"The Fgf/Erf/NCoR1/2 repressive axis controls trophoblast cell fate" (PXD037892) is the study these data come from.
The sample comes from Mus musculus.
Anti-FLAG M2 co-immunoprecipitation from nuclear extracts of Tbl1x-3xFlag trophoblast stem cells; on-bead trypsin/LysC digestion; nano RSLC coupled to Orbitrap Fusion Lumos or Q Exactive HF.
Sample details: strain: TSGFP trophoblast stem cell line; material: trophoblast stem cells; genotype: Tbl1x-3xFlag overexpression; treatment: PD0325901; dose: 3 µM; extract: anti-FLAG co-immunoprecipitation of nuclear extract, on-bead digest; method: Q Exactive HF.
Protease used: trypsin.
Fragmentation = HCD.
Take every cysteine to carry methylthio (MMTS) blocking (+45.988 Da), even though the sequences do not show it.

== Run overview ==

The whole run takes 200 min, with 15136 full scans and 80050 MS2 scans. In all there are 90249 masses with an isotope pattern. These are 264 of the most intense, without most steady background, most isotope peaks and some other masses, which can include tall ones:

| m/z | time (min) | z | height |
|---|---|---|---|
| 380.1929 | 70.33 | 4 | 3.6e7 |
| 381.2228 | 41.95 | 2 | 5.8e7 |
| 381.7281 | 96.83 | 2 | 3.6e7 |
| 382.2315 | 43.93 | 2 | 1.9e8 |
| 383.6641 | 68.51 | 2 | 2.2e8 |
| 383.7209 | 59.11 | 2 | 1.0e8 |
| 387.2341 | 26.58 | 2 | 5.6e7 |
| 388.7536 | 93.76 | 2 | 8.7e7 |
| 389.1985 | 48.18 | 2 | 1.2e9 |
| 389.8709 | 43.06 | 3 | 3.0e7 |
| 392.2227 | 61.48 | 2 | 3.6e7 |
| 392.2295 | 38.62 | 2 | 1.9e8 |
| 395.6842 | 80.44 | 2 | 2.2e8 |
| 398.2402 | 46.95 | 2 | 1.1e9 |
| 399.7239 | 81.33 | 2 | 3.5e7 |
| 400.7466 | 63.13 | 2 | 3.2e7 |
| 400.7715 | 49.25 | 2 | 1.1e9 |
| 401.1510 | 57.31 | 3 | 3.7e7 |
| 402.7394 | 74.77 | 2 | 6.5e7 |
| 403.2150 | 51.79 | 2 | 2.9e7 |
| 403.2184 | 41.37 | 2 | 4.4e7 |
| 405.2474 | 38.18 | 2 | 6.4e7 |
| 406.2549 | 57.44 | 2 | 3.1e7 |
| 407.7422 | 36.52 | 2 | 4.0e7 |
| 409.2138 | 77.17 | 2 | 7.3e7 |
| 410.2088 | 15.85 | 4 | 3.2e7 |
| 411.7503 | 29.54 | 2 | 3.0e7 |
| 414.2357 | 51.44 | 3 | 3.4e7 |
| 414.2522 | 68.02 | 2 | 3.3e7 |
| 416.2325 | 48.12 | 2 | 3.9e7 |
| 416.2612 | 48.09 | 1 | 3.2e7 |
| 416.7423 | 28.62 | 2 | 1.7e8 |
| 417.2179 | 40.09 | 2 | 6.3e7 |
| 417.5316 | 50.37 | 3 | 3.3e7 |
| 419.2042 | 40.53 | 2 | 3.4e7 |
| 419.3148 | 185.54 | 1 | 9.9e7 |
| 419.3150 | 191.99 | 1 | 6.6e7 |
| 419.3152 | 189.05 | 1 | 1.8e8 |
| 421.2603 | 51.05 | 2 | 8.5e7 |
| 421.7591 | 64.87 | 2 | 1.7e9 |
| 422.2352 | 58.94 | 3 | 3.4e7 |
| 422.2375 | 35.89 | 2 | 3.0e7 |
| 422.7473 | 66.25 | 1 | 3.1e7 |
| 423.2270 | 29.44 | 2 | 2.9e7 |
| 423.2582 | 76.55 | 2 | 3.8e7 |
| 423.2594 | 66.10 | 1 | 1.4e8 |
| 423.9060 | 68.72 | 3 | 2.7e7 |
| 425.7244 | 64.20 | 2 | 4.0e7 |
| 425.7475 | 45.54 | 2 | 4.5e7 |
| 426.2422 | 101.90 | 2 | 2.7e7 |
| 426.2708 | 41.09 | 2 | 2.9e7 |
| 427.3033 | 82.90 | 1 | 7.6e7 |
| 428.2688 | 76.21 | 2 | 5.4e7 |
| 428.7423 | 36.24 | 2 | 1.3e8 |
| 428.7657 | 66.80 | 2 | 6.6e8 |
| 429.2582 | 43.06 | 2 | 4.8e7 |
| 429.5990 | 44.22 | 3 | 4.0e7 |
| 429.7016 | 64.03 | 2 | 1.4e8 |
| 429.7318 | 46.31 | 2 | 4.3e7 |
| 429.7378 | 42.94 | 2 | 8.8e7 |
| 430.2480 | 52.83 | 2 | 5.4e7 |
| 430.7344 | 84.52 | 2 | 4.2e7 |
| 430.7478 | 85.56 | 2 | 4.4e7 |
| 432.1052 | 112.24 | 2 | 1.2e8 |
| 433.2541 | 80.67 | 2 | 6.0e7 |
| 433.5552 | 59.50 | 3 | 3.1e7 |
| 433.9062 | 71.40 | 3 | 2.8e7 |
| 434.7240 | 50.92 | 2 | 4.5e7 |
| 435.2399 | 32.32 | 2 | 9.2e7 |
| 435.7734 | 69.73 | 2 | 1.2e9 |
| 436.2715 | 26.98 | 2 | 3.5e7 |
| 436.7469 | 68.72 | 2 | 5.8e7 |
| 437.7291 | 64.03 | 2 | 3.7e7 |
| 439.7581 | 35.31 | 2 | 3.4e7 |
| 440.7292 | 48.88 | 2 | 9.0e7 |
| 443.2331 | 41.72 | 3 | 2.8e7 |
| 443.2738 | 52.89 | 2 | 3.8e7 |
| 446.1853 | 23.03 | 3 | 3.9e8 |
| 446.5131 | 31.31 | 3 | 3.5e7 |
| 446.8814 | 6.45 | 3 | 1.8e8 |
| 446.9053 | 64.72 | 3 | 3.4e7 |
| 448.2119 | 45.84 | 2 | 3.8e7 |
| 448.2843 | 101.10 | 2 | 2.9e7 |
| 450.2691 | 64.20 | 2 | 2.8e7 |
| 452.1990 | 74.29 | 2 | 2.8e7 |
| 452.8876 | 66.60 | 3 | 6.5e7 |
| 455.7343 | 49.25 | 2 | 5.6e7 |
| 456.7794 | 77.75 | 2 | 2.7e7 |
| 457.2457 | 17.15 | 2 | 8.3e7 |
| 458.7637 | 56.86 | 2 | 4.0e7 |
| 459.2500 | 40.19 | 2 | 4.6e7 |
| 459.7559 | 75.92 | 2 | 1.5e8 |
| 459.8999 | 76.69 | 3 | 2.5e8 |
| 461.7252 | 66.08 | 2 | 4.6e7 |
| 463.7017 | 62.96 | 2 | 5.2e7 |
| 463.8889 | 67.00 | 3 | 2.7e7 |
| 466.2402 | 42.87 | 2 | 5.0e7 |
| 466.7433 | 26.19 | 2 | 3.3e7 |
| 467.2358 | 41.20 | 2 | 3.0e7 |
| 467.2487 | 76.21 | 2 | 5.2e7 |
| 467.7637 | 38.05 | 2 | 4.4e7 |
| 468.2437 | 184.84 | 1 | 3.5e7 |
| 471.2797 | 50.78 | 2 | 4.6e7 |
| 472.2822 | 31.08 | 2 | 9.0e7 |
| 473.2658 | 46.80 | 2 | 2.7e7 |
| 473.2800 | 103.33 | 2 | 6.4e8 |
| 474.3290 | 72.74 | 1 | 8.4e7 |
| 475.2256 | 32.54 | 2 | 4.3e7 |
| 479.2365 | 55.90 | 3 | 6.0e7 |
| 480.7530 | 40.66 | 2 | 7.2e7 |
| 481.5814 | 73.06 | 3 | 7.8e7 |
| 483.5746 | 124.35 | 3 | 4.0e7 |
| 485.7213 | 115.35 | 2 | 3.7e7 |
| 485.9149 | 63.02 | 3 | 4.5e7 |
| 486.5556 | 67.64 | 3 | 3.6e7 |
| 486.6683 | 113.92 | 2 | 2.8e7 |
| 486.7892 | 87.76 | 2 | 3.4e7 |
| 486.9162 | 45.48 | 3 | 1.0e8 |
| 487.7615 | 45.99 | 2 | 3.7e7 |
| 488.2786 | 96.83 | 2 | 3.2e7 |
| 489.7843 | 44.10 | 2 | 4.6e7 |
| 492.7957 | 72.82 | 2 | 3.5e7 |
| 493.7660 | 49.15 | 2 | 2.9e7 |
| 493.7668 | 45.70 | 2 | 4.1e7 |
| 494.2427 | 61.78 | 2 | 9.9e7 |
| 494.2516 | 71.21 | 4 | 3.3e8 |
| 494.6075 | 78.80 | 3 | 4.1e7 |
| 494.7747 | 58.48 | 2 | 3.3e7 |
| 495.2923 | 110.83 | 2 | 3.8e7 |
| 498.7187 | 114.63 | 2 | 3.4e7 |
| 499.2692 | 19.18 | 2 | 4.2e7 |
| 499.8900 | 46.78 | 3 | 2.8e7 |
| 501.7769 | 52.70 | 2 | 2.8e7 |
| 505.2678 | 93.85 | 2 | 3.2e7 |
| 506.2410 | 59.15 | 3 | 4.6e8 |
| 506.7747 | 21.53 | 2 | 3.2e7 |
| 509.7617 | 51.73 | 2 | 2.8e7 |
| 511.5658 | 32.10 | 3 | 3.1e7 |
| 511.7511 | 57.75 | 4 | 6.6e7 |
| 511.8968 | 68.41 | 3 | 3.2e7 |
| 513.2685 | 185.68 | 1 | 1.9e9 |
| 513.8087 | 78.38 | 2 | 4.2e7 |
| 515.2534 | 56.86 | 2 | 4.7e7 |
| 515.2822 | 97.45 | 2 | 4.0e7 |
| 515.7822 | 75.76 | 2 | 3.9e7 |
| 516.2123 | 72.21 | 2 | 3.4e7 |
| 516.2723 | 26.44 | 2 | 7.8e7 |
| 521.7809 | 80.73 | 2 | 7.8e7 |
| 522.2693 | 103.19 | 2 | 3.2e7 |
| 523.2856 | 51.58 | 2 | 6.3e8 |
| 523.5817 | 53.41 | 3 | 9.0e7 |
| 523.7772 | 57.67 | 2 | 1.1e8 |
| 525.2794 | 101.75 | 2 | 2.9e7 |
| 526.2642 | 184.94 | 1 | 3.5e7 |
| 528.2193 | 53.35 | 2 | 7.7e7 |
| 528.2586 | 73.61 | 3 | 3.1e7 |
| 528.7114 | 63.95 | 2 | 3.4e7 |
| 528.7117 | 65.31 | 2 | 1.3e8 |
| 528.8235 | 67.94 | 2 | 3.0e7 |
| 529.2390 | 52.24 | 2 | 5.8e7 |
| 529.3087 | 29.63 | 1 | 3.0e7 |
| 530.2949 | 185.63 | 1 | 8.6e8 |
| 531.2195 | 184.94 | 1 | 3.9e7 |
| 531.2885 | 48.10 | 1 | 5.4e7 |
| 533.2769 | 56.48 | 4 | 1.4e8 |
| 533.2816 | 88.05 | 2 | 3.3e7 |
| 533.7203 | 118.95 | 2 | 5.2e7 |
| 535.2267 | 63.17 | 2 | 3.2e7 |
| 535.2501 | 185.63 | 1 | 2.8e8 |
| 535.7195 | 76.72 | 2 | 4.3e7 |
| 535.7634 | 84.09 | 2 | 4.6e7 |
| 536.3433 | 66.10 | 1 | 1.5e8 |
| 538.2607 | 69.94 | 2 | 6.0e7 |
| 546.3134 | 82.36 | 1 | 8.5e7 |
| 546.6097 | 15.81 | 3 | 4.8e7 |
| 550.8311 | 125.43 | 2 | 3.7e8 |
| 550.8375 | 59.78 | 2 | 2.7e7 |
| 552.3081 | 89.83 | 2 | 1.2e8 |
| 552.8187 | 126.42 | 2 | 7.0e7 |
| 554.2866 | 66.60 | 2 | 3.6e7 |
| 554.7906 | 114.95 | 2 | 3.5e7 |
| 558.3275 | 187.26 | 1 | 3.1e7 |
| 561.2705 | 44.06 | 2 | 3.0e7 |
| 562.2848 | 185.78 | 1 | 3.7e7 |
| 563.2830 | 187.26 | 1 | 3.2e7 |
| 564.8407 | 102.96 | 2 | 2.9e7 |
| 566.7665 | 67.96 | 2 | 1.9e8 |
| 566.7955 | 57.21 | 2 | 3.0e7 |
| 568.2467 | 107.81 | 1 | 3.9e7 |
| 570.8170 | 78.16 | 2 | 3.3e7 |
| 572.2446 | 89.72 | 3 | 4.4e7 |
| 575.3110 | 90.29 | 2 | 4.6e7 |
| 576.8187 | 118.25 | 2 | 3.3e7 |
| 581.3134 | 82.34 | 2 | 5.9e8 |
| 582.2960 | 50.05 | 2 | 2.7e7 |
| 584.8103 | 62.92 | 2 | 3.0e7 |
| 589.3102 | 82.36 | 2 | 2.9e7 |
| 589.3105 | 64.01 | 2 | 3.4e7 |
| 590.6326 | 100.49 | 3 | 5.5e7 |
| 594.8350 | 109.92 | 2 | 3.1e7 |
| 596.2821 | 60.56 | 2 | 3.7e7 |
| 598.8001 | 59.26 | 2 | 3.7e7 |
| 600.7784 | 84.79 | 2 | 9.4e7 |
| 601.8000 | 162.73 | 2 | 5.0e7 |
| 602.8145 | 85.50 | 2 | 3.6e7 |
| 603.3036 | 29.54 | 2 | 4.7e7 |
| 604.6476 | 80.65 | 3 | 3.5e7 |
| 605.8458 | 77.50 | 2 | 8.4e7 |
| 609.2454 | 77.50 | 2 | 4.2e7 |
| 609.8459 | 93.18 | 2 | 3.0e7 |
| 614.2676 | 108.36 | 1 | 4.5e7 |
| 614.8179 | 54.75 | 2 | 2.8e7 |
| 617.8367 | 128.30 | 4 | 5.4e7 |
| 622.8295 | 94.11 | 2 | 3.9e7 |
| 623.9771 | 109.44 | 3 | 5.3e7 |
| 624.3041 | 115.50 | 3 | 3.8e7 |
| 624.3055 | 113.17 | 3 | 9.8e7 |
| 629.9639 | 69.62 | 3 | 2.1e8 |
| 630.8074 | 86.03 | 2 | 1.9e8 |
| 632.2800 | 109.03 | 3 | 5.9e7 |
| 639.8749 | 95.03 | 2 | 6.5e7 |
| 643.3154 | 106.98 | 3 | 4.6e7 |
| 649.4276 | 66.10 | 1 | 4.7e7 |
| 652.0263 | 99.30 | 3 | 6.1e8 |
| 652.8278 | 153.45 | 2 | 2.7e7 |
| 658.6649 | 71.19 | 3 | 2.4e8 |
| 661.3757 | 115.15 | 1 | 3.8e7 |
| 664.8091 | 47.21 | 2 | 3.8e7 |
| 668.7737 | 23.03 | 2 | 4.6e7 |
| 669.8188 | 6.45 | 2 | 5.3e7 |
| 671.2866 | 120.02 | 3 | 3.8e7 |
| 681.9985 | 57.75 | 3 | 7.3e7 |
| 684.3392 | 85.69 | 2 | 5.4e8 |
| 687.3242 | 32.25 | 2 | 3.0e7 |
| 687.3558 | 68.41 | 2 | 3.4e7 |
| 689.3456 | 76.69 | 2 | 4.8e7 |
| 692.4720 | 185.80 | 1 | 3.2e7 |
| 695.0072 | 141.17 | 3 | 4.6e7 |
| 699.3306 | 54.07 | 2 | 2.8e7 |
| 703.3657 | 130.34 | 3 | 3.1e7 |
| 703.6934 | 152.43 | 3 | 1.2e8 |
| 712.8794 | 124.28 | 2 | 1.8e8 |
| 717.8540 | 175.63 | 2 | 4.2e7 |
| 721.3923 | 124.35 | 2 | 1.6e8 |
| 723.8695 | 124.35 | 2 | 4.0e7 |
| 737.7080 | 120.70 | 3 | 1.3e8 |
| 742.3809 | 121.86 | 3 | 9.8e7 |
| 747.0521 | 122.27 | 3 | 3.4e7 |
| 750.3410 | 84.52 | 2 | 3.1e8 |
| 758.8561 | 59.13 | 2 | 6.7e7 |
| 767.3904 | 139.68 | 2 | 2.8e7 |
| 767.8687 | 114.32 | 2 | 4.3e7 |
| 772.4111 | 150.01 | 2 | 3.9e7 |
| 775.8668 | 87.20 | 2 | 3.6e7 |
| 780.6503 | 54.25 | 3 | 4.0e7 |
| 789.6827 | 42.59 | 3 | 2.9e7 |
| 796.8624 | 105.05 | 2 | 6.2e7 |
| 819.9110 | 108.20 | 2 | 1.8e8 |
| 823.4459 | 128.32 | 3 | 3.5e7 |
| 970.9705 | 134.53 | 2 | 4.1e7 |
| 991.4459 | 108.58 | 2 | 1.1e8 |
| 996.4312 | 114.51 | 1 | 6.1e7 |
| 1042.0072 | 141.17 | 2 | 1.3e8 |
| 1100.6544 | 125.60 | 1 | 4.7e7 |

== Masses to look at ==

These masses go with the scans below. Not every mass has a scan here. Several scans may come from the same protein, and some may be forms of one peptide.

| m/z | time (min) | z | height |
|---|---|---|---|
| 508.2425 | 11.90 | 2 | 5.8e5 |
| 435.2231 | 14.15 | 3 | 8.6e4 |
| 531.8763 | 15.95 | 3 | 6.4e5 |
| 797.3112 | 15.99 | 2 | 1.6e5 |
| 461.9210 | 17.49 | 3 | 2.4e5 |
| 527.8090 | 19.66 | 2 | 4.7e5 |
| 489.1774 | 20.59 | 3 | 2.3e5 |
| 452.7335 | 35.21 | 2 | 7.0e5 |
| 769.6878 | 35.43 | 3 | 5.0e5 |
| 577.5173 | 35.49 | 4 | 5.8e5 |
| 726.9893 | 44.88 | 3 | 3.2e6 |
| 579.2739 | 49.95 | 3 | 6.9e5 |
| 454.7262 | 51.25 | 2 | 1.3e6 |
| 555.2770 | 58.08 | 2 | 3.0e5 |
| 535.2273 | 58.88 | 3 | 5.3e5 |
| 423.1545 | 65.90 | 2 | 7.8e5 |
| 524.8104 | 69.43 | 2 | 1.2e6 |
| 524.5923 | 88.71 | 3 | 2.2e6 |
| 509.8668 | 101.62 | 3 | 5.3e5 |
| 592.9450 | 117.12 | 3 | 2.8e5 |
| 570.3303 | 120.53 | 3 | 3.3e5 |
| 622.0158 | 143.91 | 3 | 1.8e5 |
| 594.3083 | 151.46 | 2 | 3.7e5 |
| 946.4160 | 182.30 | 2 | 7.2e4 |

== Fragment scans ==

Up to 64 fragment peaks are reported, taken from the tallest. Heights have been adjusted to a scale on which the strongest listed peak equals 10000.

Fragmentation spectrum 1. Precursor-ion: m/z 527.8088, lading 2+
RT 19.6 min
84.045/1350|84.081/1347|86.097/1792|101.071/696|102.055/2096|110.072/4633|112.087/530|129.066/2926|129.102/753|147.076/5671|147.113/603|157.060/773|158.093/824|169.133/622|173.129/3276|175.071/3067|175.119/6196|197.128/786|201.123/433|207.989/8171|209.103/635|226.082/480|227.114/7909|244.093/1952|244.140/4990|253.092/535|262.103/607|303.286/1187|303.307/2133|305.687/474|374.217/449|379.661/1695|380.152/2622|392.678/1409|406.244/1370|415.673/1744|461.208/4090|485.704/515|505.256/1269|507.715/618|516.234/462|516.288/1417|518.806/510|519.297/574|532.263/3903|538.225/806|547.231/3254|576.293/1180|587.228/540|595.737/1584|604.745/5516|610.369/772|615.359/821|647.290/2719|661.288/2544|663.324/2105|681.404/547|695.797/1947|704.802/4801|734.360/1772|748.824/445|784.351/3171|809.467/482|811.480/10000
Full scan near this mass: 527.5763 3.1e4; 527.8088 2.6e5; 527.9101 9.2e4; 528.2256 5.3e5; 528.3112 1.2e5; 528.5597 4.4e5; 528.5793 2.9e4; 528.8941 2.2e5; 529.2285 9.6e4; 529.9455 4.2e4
Ions assigned:
  84.05 imm(Q-17)
  101.07 imm(Q)
  112.09 imm(R-17)
  158.09 y1-17
  175.12 y1
  227.11 b2-17
  244.14 b2
  305.69 b6(2+)
  374.22 y3
  406.24 y8(2+)
  516.29 y5
  518.81 precursor-18(2+)
  519.30 precursor-17(2+)
  610.37 b6
  615.36 y6
  681.40 b7
  809.47 b8
  811.48 y8
Peptide: SRPVVAAQAR
Chance of being right: 0.99
From: Nucleolar pre-ribosomal-associated protein 1 (Urb1, Q571H0)
Another precursor seems to contribute: SSSLDGDHHDGYHR, 3+, precursor 528.23. Ions: b2 175.07, b3 262.10, y4 532.26, y5 647.29, y6 784.35

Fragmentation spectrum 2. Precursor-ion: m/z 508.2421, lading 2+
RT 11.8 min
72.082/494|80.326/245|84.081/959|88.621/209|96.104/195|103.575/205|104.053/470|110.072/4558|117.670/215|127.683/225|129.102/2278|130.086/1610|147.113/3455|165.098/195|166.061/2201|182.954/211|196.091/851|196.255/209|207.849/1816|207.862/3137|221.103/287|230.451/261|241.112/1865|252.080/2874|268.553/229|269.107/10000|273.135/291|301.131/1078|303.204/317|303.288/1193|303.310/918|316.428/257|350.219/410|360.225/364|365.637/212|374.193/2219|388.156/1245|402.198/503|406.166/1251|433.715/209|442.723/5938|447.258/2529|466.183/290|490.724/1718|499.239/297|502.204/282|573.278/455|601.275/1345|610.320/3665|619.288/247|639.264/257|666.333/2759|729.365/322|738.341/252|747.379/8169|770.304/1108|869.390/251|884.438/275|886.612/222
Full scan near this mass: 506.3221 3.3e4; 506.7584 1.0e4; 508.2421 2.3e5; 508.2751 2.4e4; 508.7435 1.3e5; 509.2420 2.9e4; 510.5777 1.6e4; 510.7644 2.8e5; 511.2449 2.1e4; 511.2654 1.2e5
Ions assigned:
  72.08 imm(V)
  84.08 imm(K-17)
  104.05 imm(M)
  110.07 imm(H)
  129.10 y1-18
  130.09 y1-17
  147.11 y1
  241.11 a2
  269.11 b2
  273.14 HY-28 internal
  301.13 HY internal
  303.20 y3
  360.23 y4
  374.19 y7(2+)
  388.16 b3-18
  406.17 b3
  433.72 y8-18(2+)
  442.72 y8(2+)
  447.26 y5
  499.24 precursor-18(2+)
  610.32 y6
  729.37 y7-18
  747.38 y7
  770.30 b7
  884.44 y8
Peptide: MHHYSGGVK
Chance of being right: 0.99
From: Testis-expressed protein 10 (Tex10, Q3URQ0)

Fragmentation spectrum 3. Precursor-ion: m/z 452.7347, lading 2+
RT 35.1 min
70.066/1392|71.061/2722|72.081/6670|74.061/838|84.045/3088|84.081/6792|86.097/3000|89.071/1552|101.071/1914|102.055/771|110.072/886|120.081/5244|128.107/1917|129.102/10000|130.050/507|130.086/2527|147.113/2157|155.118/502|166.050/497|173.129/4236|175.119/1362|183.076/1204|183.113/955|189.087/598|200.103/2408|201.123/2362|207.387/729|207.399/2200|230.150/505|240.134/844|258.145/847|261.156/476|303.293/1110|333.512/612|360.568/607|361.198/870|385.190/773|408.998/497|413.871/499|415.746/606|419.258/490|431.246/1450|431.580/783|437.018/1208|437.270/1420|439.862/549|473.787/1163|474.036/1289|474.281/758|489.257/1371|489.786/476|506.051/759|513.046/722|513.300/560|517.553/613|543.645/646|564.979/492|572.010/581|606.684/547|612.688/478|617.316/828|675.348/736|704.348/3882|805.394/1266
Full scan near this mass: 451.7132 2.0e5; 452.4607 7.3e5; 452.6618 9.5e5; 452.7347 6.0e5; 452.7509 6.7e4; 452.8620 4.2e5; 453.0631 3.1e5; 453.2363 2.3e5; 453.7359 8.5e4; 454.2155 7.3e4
Ions assigned:
  72.08 imm(V)
  74.06 imm(T)
  84.05 imm(Q-17)
  101.07 imm(Q)
  173.13 a2
  175.12 y1
  183.11 b2-18
  201.12 b2
  361.20 y2
  489.26 y3
  617.32 y4
  704.35 y5
  805.39 y6
Peptide: VTSQQWR
Chance of being right: 0.99
From: Testis-expressed protein 10 (Tex10, Q3URQ0)

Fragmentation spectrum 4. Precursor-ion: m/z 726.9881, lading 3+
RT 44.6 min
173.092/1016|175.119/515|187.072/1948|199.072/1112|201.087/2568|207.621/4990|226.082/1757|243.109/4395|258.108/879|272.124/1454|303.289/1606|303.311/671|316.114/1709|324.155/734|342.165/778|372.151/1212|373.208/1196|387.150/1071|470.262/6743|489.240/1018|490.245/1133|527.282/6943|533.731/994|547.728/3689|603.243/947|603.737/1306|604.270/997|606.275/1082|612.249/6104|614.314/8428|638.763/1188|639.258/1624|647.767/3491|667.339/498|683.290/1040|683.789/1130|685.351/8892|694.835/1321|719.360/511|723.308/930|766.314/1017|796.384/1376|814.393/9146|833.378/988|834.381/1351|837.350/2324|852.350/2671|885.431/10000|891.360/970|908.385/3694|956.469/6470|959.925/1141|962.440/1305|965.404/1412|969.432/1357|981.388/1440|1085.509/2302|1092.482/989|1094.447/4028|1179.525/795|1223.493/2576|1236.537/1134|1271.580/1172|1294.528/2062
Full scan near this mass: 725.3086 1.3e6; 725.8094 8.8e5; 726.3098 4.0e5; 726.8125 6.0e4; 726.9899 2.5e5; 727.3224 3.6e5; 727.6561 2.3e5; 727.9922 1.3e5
Ions assigned:
  173.09 EA-28 internal
  187.07 GE internal
  201.09 EA internal
  226.08 b2-17
  243.11 b2
  258.11 QE internal
  272.12 EAA internal
  316.11 GEE internal
  324.16 PPE internal
  372.15 b3
  373.21 y3
  387.15 AGEE internal
  470.26 y4
  527.28 y5
  547.73 b11(2+)
  603.24 b12-18(2+)
  603.74 b12-17(2+)
  612.25 b12(2+)
  614.31 y6
  638.76 b13-18(2+)
  639.26 b13-17(2+)
  647.77 b13(2+)
  667.34 y7-18
  683.29 b14(2+)
  683.79 b14(2+)+i
  685.35 y7
  766.31 b7
  796.38 y8-18
  814.39 y8
  837.35 b8
  885.43 y9
  891.36 b9-17
  908.39 b9
  956.47 y10
  959.93 y20-18(2+)
  965.40 b10
  1085.51 y11
  1094.45 b11
  1223.49 b12
  1271.58 y13
  1294.53 b13
Peptide: NQEAGHEAAGEEAAEASGPPEK
Chance of being right: 0.99
From: Cell growth-regulating nucleolar protein (Lyar, Q08288)

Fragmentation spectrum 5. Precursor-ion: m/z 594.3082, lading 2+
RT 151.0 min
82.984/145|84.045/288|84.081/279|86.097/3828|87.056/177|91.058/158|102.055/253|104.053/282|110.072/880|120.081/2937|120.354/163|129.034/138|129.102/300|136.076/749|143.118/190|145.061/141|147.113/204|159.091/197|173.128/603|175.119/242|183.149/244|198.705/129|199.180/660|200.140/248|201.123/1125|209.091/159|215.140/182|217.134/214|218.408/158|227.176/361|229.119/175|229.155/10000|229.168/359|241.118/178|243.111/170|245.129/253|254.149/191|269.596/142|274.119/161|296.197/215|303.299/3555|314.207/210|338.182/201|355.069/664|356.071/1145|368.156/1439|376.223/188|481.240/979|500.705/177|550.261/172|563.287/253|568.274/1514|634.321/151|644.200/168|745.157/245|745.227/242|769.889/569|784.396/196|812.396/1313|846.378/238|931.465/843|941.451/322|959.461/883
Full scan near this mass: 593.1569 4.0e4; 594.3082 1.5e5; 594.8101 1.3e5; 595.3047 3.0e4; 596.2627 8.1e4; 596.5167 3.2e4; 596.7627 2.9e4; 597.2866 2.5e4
Ions assigned:
  84.05 imm(E-18)
  86.10 imm(L/I)
  102.06 imm(E)
  110.07 imm(H)
  120.08 imm(F)
  173.13 IS-28 internal
  201.12 IS internal
  217.13 PF-28 internal
  229.16 y2
  245.13 PF internal
  338.18 HIS internal
  368.16 b3
  376.22 y3
  481.24 b4
  550.26 b5-18
  568.27 b5
  784.40 a7
  812.40 b7
  931.47 a8
  941.45 b8-18
  959.46 b8
Peptide: TEHISPFFPL
Chance of being right: 0.99
From: Testis-expressed protein 10 (Tex10, Q3URQ0)

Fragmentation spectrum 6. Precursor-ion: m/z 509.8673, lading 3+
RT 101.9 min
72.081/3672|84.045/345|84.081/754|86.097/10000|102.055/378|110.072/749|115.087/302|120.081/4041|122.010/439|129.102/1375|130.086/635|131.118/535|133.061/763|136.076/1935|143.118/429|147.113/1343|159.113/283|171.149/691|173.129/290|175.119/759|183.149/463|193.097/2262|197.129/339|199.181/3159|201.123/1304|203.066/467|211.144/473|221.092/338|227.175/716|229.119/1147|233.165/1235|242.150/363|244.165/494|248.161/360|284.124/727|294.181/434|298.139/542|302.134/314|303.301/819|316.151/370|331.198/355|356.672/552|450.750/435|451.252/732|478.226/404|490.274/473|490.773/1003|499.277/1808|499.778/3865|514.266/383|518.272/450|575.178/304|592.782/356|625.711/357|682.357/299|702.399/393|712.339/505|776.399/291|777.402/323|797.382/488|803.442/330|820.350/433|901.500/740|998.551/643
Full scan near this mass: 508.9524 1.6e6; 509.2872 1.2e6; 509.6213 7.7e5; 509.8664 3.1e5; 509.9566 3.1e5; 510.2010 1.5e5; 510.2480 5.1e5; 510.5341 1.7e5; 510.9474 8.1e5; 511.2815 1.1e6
Ions assigned:
  84.05 imm(E-18)
  86.10 imm(L/I)
  102.06 imm(E)
  110.07 imm(H)
  120.08 imm(F)
  175.12 y1
  233.17 a2
  356.67 y6(2+)
  478.23 y4
  625.71 y10-17(2+)
  712.34 y6
Peptide: LFQECCPHSTDR
Chance of being right: 0.75
From: Heterogeneous nuclear ribonucleoprotein K (Hnrnpk, P61979), if the peptide is right

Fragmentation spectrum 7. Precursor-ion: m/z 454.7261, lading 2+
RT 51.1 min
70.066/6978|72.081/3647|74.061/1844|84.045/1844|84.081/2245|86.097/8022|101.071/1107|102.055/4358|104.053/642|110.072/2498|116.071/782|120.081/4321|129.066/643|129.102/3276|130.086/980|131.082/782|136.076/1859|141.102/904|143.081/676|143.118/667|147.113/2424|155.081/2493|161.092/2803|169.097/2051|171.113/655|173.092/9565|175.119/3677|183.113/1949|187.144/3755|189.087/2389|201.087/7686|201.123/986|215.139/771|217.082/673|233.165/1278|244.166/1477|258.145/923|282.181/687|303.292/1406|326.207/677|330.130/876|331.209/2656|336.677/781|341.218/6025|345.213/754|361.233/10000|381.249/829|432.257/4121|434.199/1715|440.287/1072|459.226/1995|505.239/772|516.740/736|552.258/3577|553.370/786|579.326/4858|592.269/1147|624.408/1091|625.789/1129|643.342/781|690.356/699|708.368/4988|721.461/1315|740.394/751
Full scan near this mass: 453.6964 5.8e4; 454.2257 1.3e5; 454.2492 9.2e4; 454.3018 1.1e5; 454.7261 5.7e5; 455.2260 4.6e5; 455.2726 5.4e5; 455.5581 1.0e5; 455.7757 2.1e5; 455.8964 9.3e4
Ions assigned:
  72.08 imm(V)
  74.06 imm(T)
  84.05 imm(E-18)
  102.06 imm(E)
  120.08 imm(F)
  173.09 a2
  175.12 y1
  201.09 b2
  258.15 TGV internal
  330.13 b3
  331.21 y3
  432.26 y4
  579.33 y5
  690.36 y6-18
  708.37 y6
Peptide: AEEFTGVR
Chance of being right: 0.99
From: Nucleolar pre-ribosomal-associated protein 1 (Urb1, Q571H0)

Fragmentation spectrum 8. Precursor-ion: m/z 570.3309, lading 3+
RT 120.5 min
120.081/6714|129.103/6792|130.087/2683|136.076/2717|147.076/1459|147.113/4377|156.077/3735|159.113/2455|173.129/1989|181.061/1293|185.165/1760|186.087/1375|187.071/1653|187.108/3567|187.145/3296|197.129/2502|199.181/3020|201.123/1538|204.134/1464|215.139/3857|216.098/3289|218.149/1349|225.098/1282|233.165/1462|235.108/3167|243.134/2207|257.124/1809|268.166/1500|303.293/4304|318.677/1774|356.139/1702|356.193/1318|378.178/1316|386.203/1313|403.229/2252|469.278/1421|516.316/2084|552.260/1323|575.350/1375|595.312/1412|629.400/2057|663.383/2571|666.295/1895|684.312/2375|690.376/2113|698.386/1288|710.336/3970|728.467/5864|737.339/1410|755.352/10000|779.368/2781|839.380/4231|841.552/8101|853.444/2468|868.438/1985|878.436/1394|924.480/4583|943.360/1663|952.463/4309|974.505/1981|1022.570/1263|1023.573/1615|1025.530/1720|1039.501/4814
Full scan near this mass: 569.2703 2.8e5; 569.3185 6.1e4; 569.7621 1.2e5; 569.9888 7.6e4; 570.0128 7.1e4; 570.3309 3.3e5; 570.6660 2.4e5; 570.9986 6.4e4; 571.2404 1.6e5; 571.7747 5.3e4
Ions assigned:
  129.10 y1-18
  130.09 y1-17
  147.11 y1
  187.15 y3(2+)
  225.10 b2
  356.14 b3
  356.19 VQQ internal
  378.18 b7(2+)
  469.28 LVQQ internal
  552.26 b5-18
  629.40 y5
  684.31 b6
  728.47 y6
  737.34 b7-18
  755.35 b7
  841.55 y7
  868.44 b8
Peptide: SHMLTNAILVQQIIK
Chance of being right: 0.99
From: Testis-expressed protein 10 (Tex10, Q3URQ0)

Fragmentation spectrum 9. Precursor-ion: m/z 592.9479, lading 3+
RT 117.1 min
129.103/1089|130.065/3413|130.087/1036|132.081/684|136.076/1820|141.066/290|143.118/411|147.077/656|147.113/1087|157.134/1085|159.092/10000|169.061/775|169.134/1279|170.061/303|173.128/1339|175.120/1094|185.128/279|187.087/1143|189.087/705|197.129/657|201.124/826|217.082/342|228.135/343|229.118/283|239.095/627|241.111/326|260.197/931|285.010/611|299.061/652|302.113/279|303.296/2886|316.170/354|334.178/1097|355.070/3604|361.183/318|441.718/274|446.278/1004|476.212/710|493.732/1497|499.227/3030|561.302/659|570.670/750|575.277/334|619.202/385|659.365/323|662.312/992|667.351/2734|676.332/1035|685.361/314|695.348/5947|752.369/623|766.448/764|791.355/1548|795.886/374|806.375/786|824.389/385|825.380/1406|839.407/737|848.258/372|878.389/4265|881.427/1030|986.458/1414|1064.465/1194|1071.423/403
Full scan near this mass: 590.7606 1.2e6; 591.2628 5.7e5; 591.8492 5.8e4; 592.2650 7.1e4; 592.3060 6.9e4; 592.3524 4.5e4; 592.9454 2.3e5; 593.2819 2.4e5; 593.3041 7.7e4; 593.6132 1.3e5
Ions assigned:
  129.10 y1-18
  130.09 y1-17
  147.11 y1
  159.09 imm(W)
  169.06 b2-18
  169.13 PV-28 internal
  197.13 PV internal
  260.20 y2
  302.11 DW internal
  441.72 b8-17(2+)
  446.28 y3
  493.73 b9(2+)
  499.23 b5-18
  561.30 y4
  676.33 y5
  695.35 b7-18
  752.37 y12(2+)
  791.36 y6
  795.89 y13(2+)
  824.39 y14(2+)
  878.39 y7
  881.43 b8-18
  986.46 b9
  1064.47 y8
Peptide: EGSSRPVWSDDDWLK
Chance of being right: 0.90
From: Peptidyl-prolyl cis-trans isomerase E (Ppie, Q9QZH3)

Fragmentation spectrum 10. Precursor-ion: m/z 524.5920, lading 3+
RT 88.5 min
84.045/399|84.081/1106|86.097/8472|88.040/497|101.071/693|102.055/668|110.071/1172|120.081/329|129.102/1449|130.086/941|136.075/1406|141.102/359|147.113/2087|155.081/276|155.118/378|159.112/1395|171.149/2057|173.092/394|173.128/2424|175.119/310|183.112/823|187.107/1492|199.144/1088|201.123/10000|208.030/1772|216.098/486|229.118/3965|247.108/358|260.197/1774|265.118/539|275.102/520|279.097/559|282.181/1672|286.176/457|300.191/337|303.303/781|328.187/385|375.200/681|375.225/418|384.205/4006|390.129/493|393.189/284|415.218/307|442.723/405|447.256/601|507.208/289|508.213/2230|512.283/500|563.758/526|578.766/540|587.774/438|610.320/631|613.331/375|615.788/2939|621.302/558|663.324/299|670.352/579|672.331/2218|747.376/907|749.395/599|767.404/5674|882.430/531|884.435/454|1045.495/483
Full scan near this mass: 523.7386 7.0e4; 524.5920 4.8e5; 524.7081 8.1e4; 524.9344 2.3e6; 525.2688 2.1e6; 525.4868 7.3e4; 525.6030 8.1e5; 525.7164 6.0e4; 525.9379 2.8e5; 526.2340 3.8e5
Compared with scan 2, the neutral mass is about 556.28 Da heavier. Shared peaks include that scan's y1, y5, y6, y7, y8 and y8(2+).
Ions assigned:
  84.05 imm(Q-17)
  84.08 imm(K-17)
  86.10 imm(L/I)
  88.04 a1
  101.07 imm(Q)
  110.07 imm(H)
  129.10 y1-18
  130.09 y1-17
  136.08 imm(Y)
  147.11 y1
  201.12 a2
  216.10 SQ internal
  229.12 b2
  286.18 y3-17
  442.72 y8(2+)
  447.26 y5
  563.76 y10-17(2+)
  610.32 y6
  615.79 y11(2+)
  663.32 y12-18(2+)
  672.33 y12(2+)
  747.38 y7
  884.44 y8
Peptide: DLLSQMHHYSGGVK
Chance of being right: 0.99
From: Testis-expressed protein 10 (Tex10, Q3URQ0)
Another precursor seems to contribute: LSVVEYDPGTHDLK, 3+, precursor 524.93. Ions: y2 260.20, b3 300.19, y3 375.23, y4 512.28, y5 613.33, y6 670.35, y7 767.40, y8 882.43, y9 1045.50

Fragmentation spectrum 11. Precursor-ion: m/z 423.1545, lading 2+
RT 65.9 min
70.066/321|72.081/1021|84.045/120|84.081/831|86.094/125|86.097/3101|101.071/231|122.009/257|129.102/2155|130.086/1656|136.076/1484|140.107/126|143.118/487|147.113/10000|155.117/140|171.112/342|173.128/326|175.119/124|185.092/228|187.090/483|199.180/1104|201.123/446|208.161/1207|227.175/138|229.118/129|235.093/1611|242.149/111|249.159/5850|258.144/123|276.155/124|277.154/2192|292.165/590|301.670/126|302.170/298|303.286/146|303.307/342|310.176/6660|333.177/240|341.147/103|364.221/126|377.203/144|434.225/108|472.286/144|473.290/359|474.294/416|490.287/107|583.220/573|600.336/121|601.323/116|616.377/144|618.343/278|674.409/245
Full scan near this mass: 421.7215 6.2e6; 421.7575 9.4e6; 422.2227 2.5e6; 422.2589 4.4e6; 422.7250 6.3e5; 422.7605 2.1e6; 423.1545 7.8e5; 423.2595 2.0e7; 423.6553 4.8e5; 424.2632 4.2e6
Ions assigned:
  84.05 imm(E-18)
  84.08 imm(K-17)
  86.10 imm(L/I)
  122.01 a1
  129.10 y1-18
  130.09 y1-17
  147.11 y1
  235.09 a2
  258.14 y2-18
  276.16 y2
  333.18 y3
  434.23 y4
  583.22 y5
Peptide: CLCTGEK
Chance of being right: 0.98
From: Peptidyl-prolyl cis-trans isomerase G (Ppig, A2AR02)

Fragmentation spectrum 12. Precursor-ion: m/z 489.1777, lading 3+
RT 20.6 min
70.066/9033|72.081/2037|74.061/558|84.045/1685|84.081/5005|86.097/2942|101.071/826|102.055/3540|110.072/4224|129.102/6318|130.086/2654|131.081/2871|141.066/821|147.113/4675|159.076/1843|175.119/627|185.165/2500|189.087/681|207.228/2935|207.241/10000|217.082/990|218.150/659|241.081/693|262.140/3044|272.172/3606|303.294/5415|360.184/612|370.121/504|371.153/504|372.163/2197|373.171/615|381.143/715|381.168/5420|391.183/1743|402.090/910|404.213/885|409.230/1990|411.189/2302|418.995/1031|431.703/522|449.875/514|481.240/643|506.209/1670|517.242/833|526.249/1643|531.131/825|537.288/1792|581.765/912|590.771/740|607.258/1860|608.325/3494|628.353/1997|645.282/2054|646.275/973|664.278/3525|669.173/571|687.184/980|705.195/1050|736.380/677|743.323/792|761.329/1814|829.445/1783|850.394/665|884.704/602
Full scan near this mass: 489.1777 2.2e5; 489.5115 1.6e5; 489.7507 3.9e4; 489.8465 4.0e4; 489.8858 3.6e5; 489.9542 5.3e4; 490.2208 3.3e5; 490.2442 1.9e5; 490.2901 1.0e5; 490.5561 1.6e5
Ions assigned:
  70.07 imm(P)
  74.06 y1(2+)
  84.05 imm(E-18)
  84.08 imm(K-17)
  102.06 imm(E)
  110.07 imm(H)
  129.10 y1-18
  130.09 y1-17
  147.11 y1
  262.14 y2
  371.15 PGTD internal
  372.16 y7-18(2+)
  373.17 y3-18
  381.17 y7(2+)
  391.18 y3
  402.09 b3
  506.21 y4
  531.13 b4
  607.26 y5
  664.28 y6
  687.18 b6-18
  705.20 b6
  743.32 y7-18
  761.33 y7
Peptide: CDHESSPGTDEDK
Chance of being right: 0.99
From: Peptidyl-prolyl cis-trans isomerase G (Ppig, A2AR02)
Another precursor seems to contribute: ASEEEDAQAQHPR, 3+, precursor 489.89. Ions: b2 159.08, y1 175.12, y2 272.17, y3 409.23, y4 537.29, y5 608.33, y6 736.38

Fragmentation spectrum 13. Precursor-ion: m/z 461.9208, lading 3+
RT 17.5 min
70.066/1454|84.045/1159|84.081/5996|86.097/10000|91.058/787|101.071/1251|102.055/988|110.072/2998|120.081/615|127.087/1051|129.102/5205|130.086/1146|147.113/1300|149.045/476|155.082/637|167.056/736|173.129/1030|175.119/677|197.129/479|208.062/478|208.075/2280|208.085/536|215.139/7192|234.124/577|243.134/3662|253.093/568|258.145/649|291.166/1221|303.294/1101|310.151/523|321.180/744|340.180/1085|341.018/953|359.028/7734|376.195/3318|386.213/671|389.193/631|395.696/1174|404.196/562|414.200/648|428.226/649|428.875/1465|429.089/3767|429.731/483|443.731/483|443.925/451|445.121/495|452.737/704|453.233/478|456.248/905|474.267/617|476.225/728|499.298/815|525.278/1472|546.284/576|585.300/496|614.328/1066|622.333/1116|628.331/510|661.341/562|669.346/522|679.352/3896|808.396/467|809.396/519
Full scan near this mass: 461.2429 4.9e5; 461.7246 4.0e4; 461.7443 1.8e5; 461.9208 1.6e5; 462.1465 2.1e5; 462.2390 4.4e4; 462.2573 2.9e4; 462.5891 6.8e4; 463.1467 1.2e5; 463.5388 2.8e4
Ions assigned:
  84.05 imm(Q-17)
  84.08 imm(K-17)
  86.10 imm(L/I)
  101.07 imm(Q)
  110.07 imm(H)
  120.08 imm(F)
  129.10 y1-18
  130.09 y1-17
  147.11 y1
  258.15 y2-17
  386.21 b3-18
  404.20 FQQ internal
  456.25 precursor-17(3+)
  474.27 y4
  546.28 b9-18(2+)
  585.30 y5-17
  628.33 y10(2+)
  669.35 b5
Peptide: KFQQHIQAQQK
Chance of being right: 0.90
From: Serine/threonine-protein kinase TAO1 (Taok1, Q5F2E8)

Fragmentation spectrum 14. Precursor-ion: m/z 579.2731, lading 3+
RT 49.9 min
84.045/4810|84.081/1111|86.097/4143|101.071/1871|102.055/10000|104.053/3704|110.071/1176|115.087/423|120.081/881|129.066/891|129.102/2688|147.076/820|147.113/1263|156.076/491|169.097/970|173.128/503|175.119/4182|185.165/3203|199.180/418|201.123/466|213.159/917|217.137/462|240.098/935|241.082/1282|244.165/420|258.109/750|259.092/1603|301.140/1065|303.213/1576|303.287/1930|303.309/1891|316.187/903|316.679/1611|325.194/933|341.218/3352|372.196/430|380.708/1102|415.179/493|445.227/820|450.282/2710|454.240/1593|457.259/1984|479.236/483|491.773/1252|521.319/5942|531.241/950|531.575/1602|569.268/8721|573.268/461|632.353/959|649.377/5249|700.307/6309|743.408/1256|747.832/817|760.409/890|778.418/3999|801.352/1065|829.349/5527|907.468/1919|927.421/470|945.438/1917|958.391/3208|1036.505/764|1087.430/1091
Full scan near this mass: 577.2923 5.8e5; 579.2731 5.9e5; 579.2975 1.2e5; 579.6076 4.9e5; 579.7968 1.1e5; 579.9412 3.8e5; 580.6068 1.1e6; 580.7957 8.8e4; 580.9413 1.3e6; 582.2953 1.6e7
Ions assigned:
  84.05 imm(E-18)
  84.08 imm(K-17)
  101.07 imm(Q)
  102.06 imm(E)
  104.05 imm(M)
  120.08 imm(F)
  169.10 PA internal
  175.12 y1
  240.10 EQ-18 internal
  241.08 EE-18 internal
  258.11 EQ internal
  259.09 EE internal
  303.21 y2
  316.68 y5-17(2+)
  325.19 b3
  380.71 y6-18(2+)
  415.18 b7(2+)
  445.23 y7-18(2+)
  450.28 y3
  454.24 b4
  521.32 y4
  569.27 b5
  573.27 precursor-18(3+)
  632.35 y5-17
  649.38 y5
  700.31 b6
  760.41 y6-18
  778.42 y6
  801.35 a7
  829.35 b7
  907.47 y7
  958.39 b8
  1036.51 y8
  1087.43 b9
Peptide: RPAEDMEEEQAFKR
Chance of being right: 0.99
From: Heterogeneous nuclear ribonucleoprotein K (Hnrnpk, P61979)

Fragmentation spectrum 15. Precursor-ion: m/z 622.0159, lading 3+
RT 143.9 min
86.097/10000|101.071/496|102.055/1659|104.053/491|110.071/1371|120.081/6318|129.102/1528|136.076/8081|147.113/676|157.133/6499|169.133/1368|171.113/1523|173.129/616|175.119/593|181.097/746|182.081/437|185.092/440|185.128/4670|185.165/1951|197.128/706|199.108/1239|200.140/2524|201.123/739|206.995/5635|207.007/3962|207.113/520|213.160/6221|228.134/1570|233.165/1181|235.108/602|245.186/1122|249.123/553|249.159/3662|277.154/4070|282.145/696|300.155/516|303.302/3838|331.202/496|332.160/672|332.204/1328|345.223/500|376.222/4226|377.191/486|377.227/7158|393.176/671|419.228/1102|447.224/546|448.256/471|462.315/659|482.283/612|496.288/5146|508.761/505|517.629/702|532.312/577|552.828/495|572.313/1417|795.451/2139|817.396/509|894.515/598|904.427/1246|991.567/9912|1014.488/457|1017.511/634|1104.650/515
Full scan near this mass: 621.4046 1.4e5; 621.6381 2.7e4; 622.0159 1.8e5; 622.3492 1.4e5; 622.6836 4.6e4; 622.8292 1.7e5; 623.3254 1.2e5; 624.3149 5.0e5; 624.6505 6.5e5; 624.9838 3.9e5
Ions assigned:
  86.10 imm(L/I)
  102.06 imm(E)
  110.07 imm(H)
  120.08 imm(F)
  157.13 a2
  175.12 y1
  185.13 b2
  282.15 PTT-18 internal
  300.16 PTT internal
  345.22 y3
  447.22 PTTF internal
  482.28 y4
  496.29 y9(2+)
  517.63 y14(3+)
  552.83 y10(2+)
  795.45 y7
  894.52 y8
  991.57 y9
  1104.65 y10
Peptide: ALEPTTFLPVAELHGLR
Chance of being right: 0.99
From: Genetic suppressor element 1 (Gse1, Q3U3C9)

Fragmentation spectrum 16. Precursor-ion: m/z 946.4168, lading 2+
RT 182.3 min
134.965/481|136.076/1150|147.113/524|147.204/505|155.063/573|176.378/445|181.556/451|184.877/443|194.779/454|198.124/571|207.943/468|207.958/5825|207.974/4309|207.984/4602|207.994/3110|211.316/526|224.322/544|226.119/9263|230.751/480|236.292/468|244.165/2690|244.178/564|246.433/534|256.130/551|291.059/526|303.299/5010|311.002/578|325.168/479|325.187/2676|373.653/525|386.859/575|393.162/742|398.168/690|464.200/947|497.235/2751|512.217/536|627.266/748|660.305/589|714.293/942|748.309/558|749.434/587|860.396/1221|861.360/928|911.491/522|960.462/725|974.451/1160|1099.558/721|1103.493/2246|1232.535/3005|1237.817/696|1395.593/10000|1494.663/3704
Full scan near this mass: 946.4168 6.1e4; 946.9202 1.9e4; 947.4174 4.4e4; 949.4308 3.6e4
Ions assigned:
  136.08 imm(Y)
  147.11 y1
  198.12 PQ-28 internal
  226.12 PQ internal
  244.17 y2
  325.19 PQV internal
  393.16 y3
  398.17 b4
  464.20 y4
  497.24 b5
  627.27 y5
  660.31 b6
  714.29 y6
  860.40 y14(2+)
  861.36 y7
  974.45 y8
  1103.49 y9
  1232.54 y10
  1395.59 y11
  1494.66 y12
Peptide: GDPQVYEELFSYACPK
Chance of being right: 0.99
From: Eukaryotic translation initiation factor 3 subunit L (Eif3l, Q8QZY1)

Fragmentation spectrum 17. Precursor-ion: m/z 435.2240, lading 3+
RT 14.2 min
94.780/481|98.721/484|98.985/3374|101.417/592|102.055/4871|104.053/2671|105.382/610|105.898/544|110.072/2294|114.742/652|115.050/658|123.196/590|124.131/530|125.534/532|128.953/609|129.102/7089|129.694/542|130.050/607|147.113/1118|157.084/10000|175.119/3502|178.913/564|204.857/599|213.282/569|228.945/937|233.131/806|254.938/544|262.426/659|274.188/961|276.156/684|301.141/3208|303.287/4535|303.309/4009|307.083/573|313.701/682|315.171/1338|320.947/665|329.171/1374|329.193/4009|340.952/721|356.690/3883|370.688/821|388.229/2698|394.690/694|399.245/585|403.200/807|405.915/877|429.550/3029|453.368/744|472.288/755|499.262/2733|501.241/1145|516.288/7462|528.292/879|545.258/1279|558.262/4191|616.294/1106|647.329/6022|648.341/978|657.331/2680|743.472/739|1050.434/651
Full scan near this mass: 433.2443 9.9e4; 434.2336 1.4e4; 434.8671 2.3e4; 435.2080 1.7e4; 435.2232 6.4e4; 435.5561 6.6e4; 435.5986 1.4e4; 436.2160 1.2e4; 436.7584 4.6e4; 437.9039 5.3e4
Ions assigned:
  102.06 imm(E)
  104.05 imm(M)
  175.12 y1
  274.19 y2
  329.17 b5(2+)
  388.23 y3
  394.69 b6(2+)
  399.25 b3
  429.55 precursor-17(3+)
  499.26 y4-17
  516.29 y4
  528.29 b4
  647.33 y5
  657.33 b5
Peptide: RKNEEMQNVR
Chance of being right: 0.99
From: RB1-inducible coiled-coil protein 1 (Rb1cc1, Q9ESK9)

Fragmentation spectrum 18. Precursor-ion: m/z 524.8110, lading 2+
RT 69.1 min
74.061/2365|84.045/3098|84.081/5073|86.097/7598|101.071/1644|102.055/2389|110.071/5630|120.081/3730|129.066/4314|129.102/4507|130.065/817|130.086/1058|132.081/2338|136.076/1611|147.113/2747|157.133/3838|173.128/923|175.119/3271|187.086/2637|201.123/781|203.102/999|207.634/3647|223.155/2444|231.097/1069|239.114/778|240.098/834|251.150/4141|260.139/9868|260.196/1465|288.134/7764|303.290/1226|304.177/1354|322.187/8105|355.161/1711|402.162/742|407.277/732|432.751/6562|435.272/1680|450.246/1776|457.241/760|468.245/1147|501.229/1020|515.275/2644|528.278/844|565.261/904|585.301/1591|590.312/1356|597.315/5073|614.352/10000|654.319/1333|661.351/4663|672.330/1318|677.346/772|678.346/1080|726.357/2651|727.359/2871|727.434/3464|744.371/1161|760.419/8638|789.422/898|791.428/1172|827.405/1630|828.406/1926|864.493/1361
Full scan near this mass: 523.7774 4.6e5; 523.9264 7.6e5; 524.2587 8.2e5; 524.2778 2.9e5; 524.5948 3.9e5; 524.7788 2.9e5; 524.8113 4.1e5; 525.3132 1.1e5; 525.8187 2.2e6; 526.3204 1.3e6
Ions assigned:
  84.05 imm(E-18)
  84.08 imm(K-17)
  86.10 imm(L/I)
  101.07 imm(Q)
  102.06 imm(E)
  110.07 imm(H)
  129.10 y1-18
  130.09 y1-17
  147.11 y1
  157.13 a2
  260.20 y2
  304.18 b3-18
  322.19 b3
  355.16 PEQ internal
  407.28 a4
  432.75 y7(2+)
  435.27 b4
  468.25 LPEQ internal
  614.35 y5
  727.43 y6
  789.42 b7
  864.49 y7
Peptide: AIHLPEQLK
Chance of being right: 0.99
From: Testis-expressed protein 10 (Tex10, Q3URQ0)

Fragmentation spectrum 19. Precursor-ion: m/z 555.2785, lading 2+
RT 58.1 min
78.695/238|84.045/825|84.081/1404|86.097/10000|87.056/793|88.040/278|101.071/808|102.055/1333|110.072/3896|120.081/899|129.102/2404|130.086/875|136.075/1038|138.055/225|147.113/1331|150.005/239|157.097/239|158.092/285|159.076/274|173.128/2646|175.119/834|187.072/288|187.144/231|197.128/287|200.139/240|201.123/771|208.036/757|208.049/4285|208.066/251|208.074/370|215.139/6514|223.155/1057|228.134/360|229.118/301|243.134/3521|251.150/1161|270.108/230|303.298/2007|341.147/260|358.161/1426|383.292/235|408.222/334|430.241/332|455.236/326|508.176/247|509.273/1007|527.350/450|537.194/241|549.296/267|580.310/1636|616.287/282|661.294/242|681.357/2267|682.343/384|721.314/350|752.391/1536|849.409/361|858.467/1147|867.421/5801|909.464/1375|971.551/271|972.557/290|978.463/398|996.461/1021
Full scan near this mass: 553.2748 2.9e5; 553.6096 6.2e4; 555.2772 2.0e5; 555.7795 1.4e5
Ions assigned:
  84.05 imm(E-18)
  84.08 imm(K-17)
  86.10 imm(L/I)
  87.06 imm(N)
  102.06 imm(E)
  120.08 imm(F)
  129.10 y1-18
  130.09 y1-17
  147.11 y1
  159.08 N[Deamidated]A-28 internal
  187.07 N[Deamidated]A internal
  215.14 a2
  243.13 b2
  358.16 b3
  408.22 y3
  509.27 y4
  580.31 y5
  681.36 y6
  752.39 y7
  849.41 y8-18
  867.42 y8
  996.46 y9
Peptide: LEN[Deamidated]ATATNFK
Chance of being right: 0.99
From: Testis-expressed protein 10 (Tex10, Q3URQ0)

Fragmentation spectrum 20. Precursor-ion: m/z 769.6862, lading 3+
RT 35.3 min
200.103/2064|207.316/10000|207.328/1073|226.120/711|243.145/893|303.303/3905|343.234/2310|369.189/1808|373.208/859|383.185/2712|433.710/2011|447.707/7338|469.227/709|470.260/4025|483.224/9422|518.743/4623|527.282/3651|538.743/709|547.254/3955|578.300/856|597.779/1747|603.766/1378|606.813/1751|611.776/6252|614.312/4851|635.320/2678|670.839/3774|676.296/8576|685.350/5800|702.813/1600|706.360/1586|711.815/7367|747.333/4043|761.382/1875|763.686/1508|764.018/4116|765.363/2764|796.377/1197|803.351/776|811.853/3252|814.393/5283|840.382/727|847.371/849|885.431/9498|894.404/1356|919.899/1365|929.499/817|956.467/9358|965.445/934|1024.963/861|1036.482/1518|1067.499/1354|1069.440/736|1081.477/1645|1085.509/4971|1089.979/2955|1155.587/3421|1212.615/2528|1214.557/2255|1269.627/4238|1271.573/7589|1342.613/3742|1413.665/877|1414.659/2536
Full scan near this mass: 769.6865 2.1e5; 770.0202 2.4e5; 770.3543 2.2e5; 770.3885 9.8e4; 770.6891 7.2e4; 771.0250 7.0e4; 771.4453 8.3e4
Against scan 4, the neutral mass is about 128.09 Da heavier. Shared peaks include scan 4's y5, y6, y7, y8, y9, y10, y11 and y13. Shifted by that mass, divided by the ion's charge: scan 4's b7 to 894.40 (b8 here), b8 to 965.45 (b9 here), b9 to 1036.48 (b10 here), b11(2+) to 611.78 (b12(2+) here), b12(2+) to 676.30 (b13(2+) here).
Ions assigned:
  200.10 AAG internal
  226.12 b2-17
  243.15 b2
  373.21 y3
  383.19 b7(2+)
  447.71 b8(2+)
  470.26 y4
  483.22 b9(2+)
  518.74 b10(2+)
  527.28 y5
  538.74 b11-17(2+)
  547.25 b11(2+)
  611.78 b12(2+)
  614.31 y6
  676.30 b13(2+)
  685.35 y7
  702.81 b14-18(2+)
  711.82 b14(2+)
  747.33 b15(2+)
  763.69 precursor-18(3+)
  764.02 precursor-17(3+)
  765.36 b7
  796.38 y8-18
  811.85 b16(2+)
  814.39 y8
  840.38 y17(2+)
  847.37 b17(2+)
  885.43 y9
  894.40 b8
  956.47 y10
  965.45 b9
  1036.48 b10
  1067.50 y11-18
  1085.51 y11
  1089.98 y22(2+)
  1214.56 y12
  1271.57 y13
  1342.61 y14
Peptide: KNQEAGHEAAGEEAAEASGPPEK
Chance of being right: 0.99
From: Cell growth-regulating nucleolar protein (Lyar, Q08288)

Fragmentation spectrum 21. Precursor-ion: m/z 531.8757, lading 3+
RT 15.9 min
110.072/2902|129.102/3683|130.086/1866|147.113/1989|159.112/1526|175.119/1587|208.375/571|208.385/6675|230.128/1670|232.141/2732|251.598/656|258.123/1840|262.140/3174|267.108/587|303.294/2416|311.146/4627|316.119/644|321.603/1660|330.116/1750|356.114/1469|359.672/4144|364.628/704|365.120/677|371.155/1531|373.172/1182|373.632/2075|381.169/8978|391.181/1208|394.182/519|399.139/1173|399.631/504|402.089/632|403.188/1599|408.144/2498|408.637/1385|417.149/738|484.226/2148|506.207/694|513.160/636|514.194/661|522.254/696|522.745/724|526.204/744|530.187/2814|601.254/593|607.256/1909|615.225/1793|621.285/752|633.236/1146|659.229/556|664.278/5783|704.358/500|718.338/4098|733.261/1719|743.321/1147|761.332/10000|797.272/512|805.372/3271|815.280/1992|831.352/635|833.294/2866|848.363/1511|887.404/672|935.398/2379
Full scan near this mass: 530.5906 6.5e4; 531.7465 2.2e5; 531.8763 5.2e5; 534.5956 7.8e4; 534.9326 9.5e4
Compared with scan 12, this peptide measures about 128.09 Da heavier. Recurring here: scan 12's y1, y2, y3, y4, y5, y6, y7 and y7(2+). Moved by the same mass: that scan's b3 to 530.19 (b4 here), b4 to 659.23 (b5 here), b6 to 833.29 (b7 here).
Ions assigned:
  110.07 imm(H)
  129.10 y1-18
  130.09 y1-17
  147.11 y1
  262.14 y2
  267.11 HE internal
  321.60 b5-17(2+)
  330.12 b5(2+)
  364.63 b6-18(2+)
  365.12 b6-17(2+)
  371.16 PGTD internal
  373.17 y3-18
  373.63 b6(2+)
  381.17 y7(2+)
  391.18 y3
  402.09 CDH internal
  408.14 b7-18(2+)
  408.64 b7-17(2+)
  417.15 b7(2+)
  506.21 y4
  513.16 b4-17
  526.20 precursor-17(3+)
  530.19 b4
  601.25 y11(2+)
  607.26 y5
  615.23 PGTDED internal
  659.23 b5
  664.28 y6
  733.26 y13(2+)
  743.32 y7-18
  761.33 y7
  815.28 b7-18
  833.29 b7
  848.36 y8
  935.40 y9
Peptide: KCDHESSPGTDEDK
Chance of being right: 0.99
From: Peptidyl-prolyl cis-trans isomerase G (Ppig, A2AR02)

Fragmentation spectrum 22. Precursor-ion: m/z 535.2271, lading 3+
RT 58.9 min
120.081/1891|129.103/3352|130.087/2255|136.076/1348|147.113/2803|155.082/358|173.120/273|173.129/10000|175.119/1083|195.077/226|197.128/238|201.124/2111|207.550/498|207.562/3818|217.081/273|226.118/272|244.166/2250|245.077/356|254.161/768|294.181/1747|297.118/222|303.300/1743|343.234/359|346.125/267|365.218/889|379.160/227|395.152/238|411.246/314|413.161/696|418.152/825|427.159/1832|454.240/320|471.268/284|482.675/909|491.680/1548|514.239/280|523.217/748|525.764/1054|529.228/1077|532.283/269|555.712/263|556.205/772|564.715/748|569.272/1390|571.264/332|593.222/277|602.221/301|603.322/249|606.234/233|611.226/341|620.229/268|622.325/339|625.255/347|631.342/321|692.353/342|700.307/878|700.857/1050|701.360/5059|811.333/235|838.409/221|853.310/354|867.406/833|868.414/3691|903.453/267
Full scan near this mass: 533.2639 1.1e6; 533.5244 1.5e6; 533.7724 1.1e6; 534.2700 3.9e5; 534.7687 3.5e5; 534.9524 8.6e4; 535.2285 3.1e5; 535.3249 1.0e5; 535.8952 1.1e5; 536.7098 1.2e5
Compared with scan 14, the neutral mass is about 132.14 Da lighter. Shared peaks include scan 14's b4, b5 and b6.
Ions assigned:
  120.08 imm(F)
  129.10 y1-18
  130.09 y1-17
  147.11 y1
  254.16 b2
  294.18 y2
  365.22 y3
  418.15 b7-18(2+)
  427.16 b7(2+)
  454.24 b4
  482.68 b8-18(2+)
  491.68 b8(2+)
  529.23 precursor-18(3+)
  556.21 b9(2+)
  569.27 b5
  611.23 b10-18(2+)
  620.23 b10(2+)
  622.33 y5
  700.31 b6
  853.31 b7
Peptide: RPAEDMEEEQAFK and an aluminium ion in place of three protons (+23.958 Da), position not fixed by the fragments
Chance of being right: 0.90
From: Heterogeneous nuclear ribonucleoprotein K (Hnrnpk, P61979)

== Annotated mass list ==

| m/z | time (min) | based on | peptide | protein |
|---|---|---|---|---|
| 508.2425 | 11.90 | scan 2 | MHHYSGGVK | Tex10 |
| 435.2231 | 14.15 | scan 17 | RKNEEMQNVR | Rb1cc1 |
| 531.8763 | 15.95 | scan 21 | KCDHESSPGTDEDK | Ppig |
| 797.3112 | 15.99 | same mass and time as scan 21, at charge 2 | KCDHESSPGTDEDK | Ppig |
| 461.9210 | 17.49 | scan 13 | KFQQHIQAQQK | Taok1 |
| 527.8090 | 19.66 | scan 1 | SRPVVAAQAR | Urb1 |
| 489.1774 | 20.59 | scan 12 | CDHESSPGTDEDK | Ppig |
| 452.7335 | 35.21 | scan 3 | VTSQQWR | Tex10 |
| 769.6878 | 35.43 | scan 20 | KNQEAGHEAAGEEAAEASGPPEK | Lyar |
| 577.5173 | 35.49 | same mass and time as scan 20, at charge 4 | KNQEAGHEAAGEEAAEASGPPEK | Lyar |
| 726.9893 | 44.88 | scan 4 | NQEAGHEAAGEEAAEASGPPEK | Lyar |
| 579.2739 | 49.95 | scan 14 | RPAEDMEEEQAFKR | Hnrnpk |
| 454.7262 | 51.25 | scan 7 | AEEFTGVR | Urb1 |
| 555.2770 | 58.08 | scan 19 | LEN[Deamidated]ATATNFK | Tex10 |
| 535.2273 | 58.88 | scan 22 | RPAEDMEEEQAFK plus an aluminium ion in place of three protons (+23.958 Da), site not determined | Hnrnpk |
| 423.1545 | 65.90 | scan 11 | CLCTGEK | Ppig |
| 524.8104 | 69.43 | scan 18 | AIHLPEQLK | Tex10 |
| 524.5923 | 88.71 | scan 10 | DLLSQMHHYSGGVK | Tex10 |
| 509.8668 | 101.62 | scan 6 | LFQECCPHSTDR (uncertain) | Hnrnpk, if the peptide is right |
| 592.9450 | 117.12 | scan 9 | EGSSRPVWSDDDWLK | Ppie |
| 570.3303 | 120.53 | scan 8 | SHMLTNAILVQQIIK | Tex10 |
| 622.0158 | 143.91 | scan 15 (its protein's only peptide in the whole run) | ALEPTTFLPVAELHGLR | Gse1 (rests on one peptide) |
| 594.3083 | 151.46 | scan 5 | TEHISPFFPL | Tex10 |
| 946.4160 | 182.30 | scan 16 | GDPQVYEELFSYACPK | Eif3l |

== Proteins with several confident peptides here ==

- Scans 1 and 7: 2 peptides of Nucleolar pre-ribosomal-associated protein 1 (Urb1, Q571H0). These scans cover residues 27-34 and 2017-2026 of its 2274 residues.
- Scans 2, 3, 5, 8, 10, 18 and 19: 7 peptides of Testis-expressed protein 10 (Tex10, Q3URQ0). These scans cover residues 25-34, 37-45, 61-74, 131-140, 218-224 and 874-888 of its 928 residues.
- Scans 4 and 20: 2 peptides of Cell growth-regulating nucleolar protein (Lyar, Q08288). These scans cover residues 222-244 of its 388 residues.
- Scans 11, 12 and 21: 3 peptides of Peptidyl-prolyl cis-trans isomerase G (Ppig, A2AR02). These scans cover residues 42-48 and 737-750 of its 752 residues.
- Scans 14 and 22: 2 peptides of Heterogeneous nuclear ribonucleoprotein K (Hnrnpk, P61979). These scans cover residues 22-35 of its 463 residues. Scan 6 may belong here too.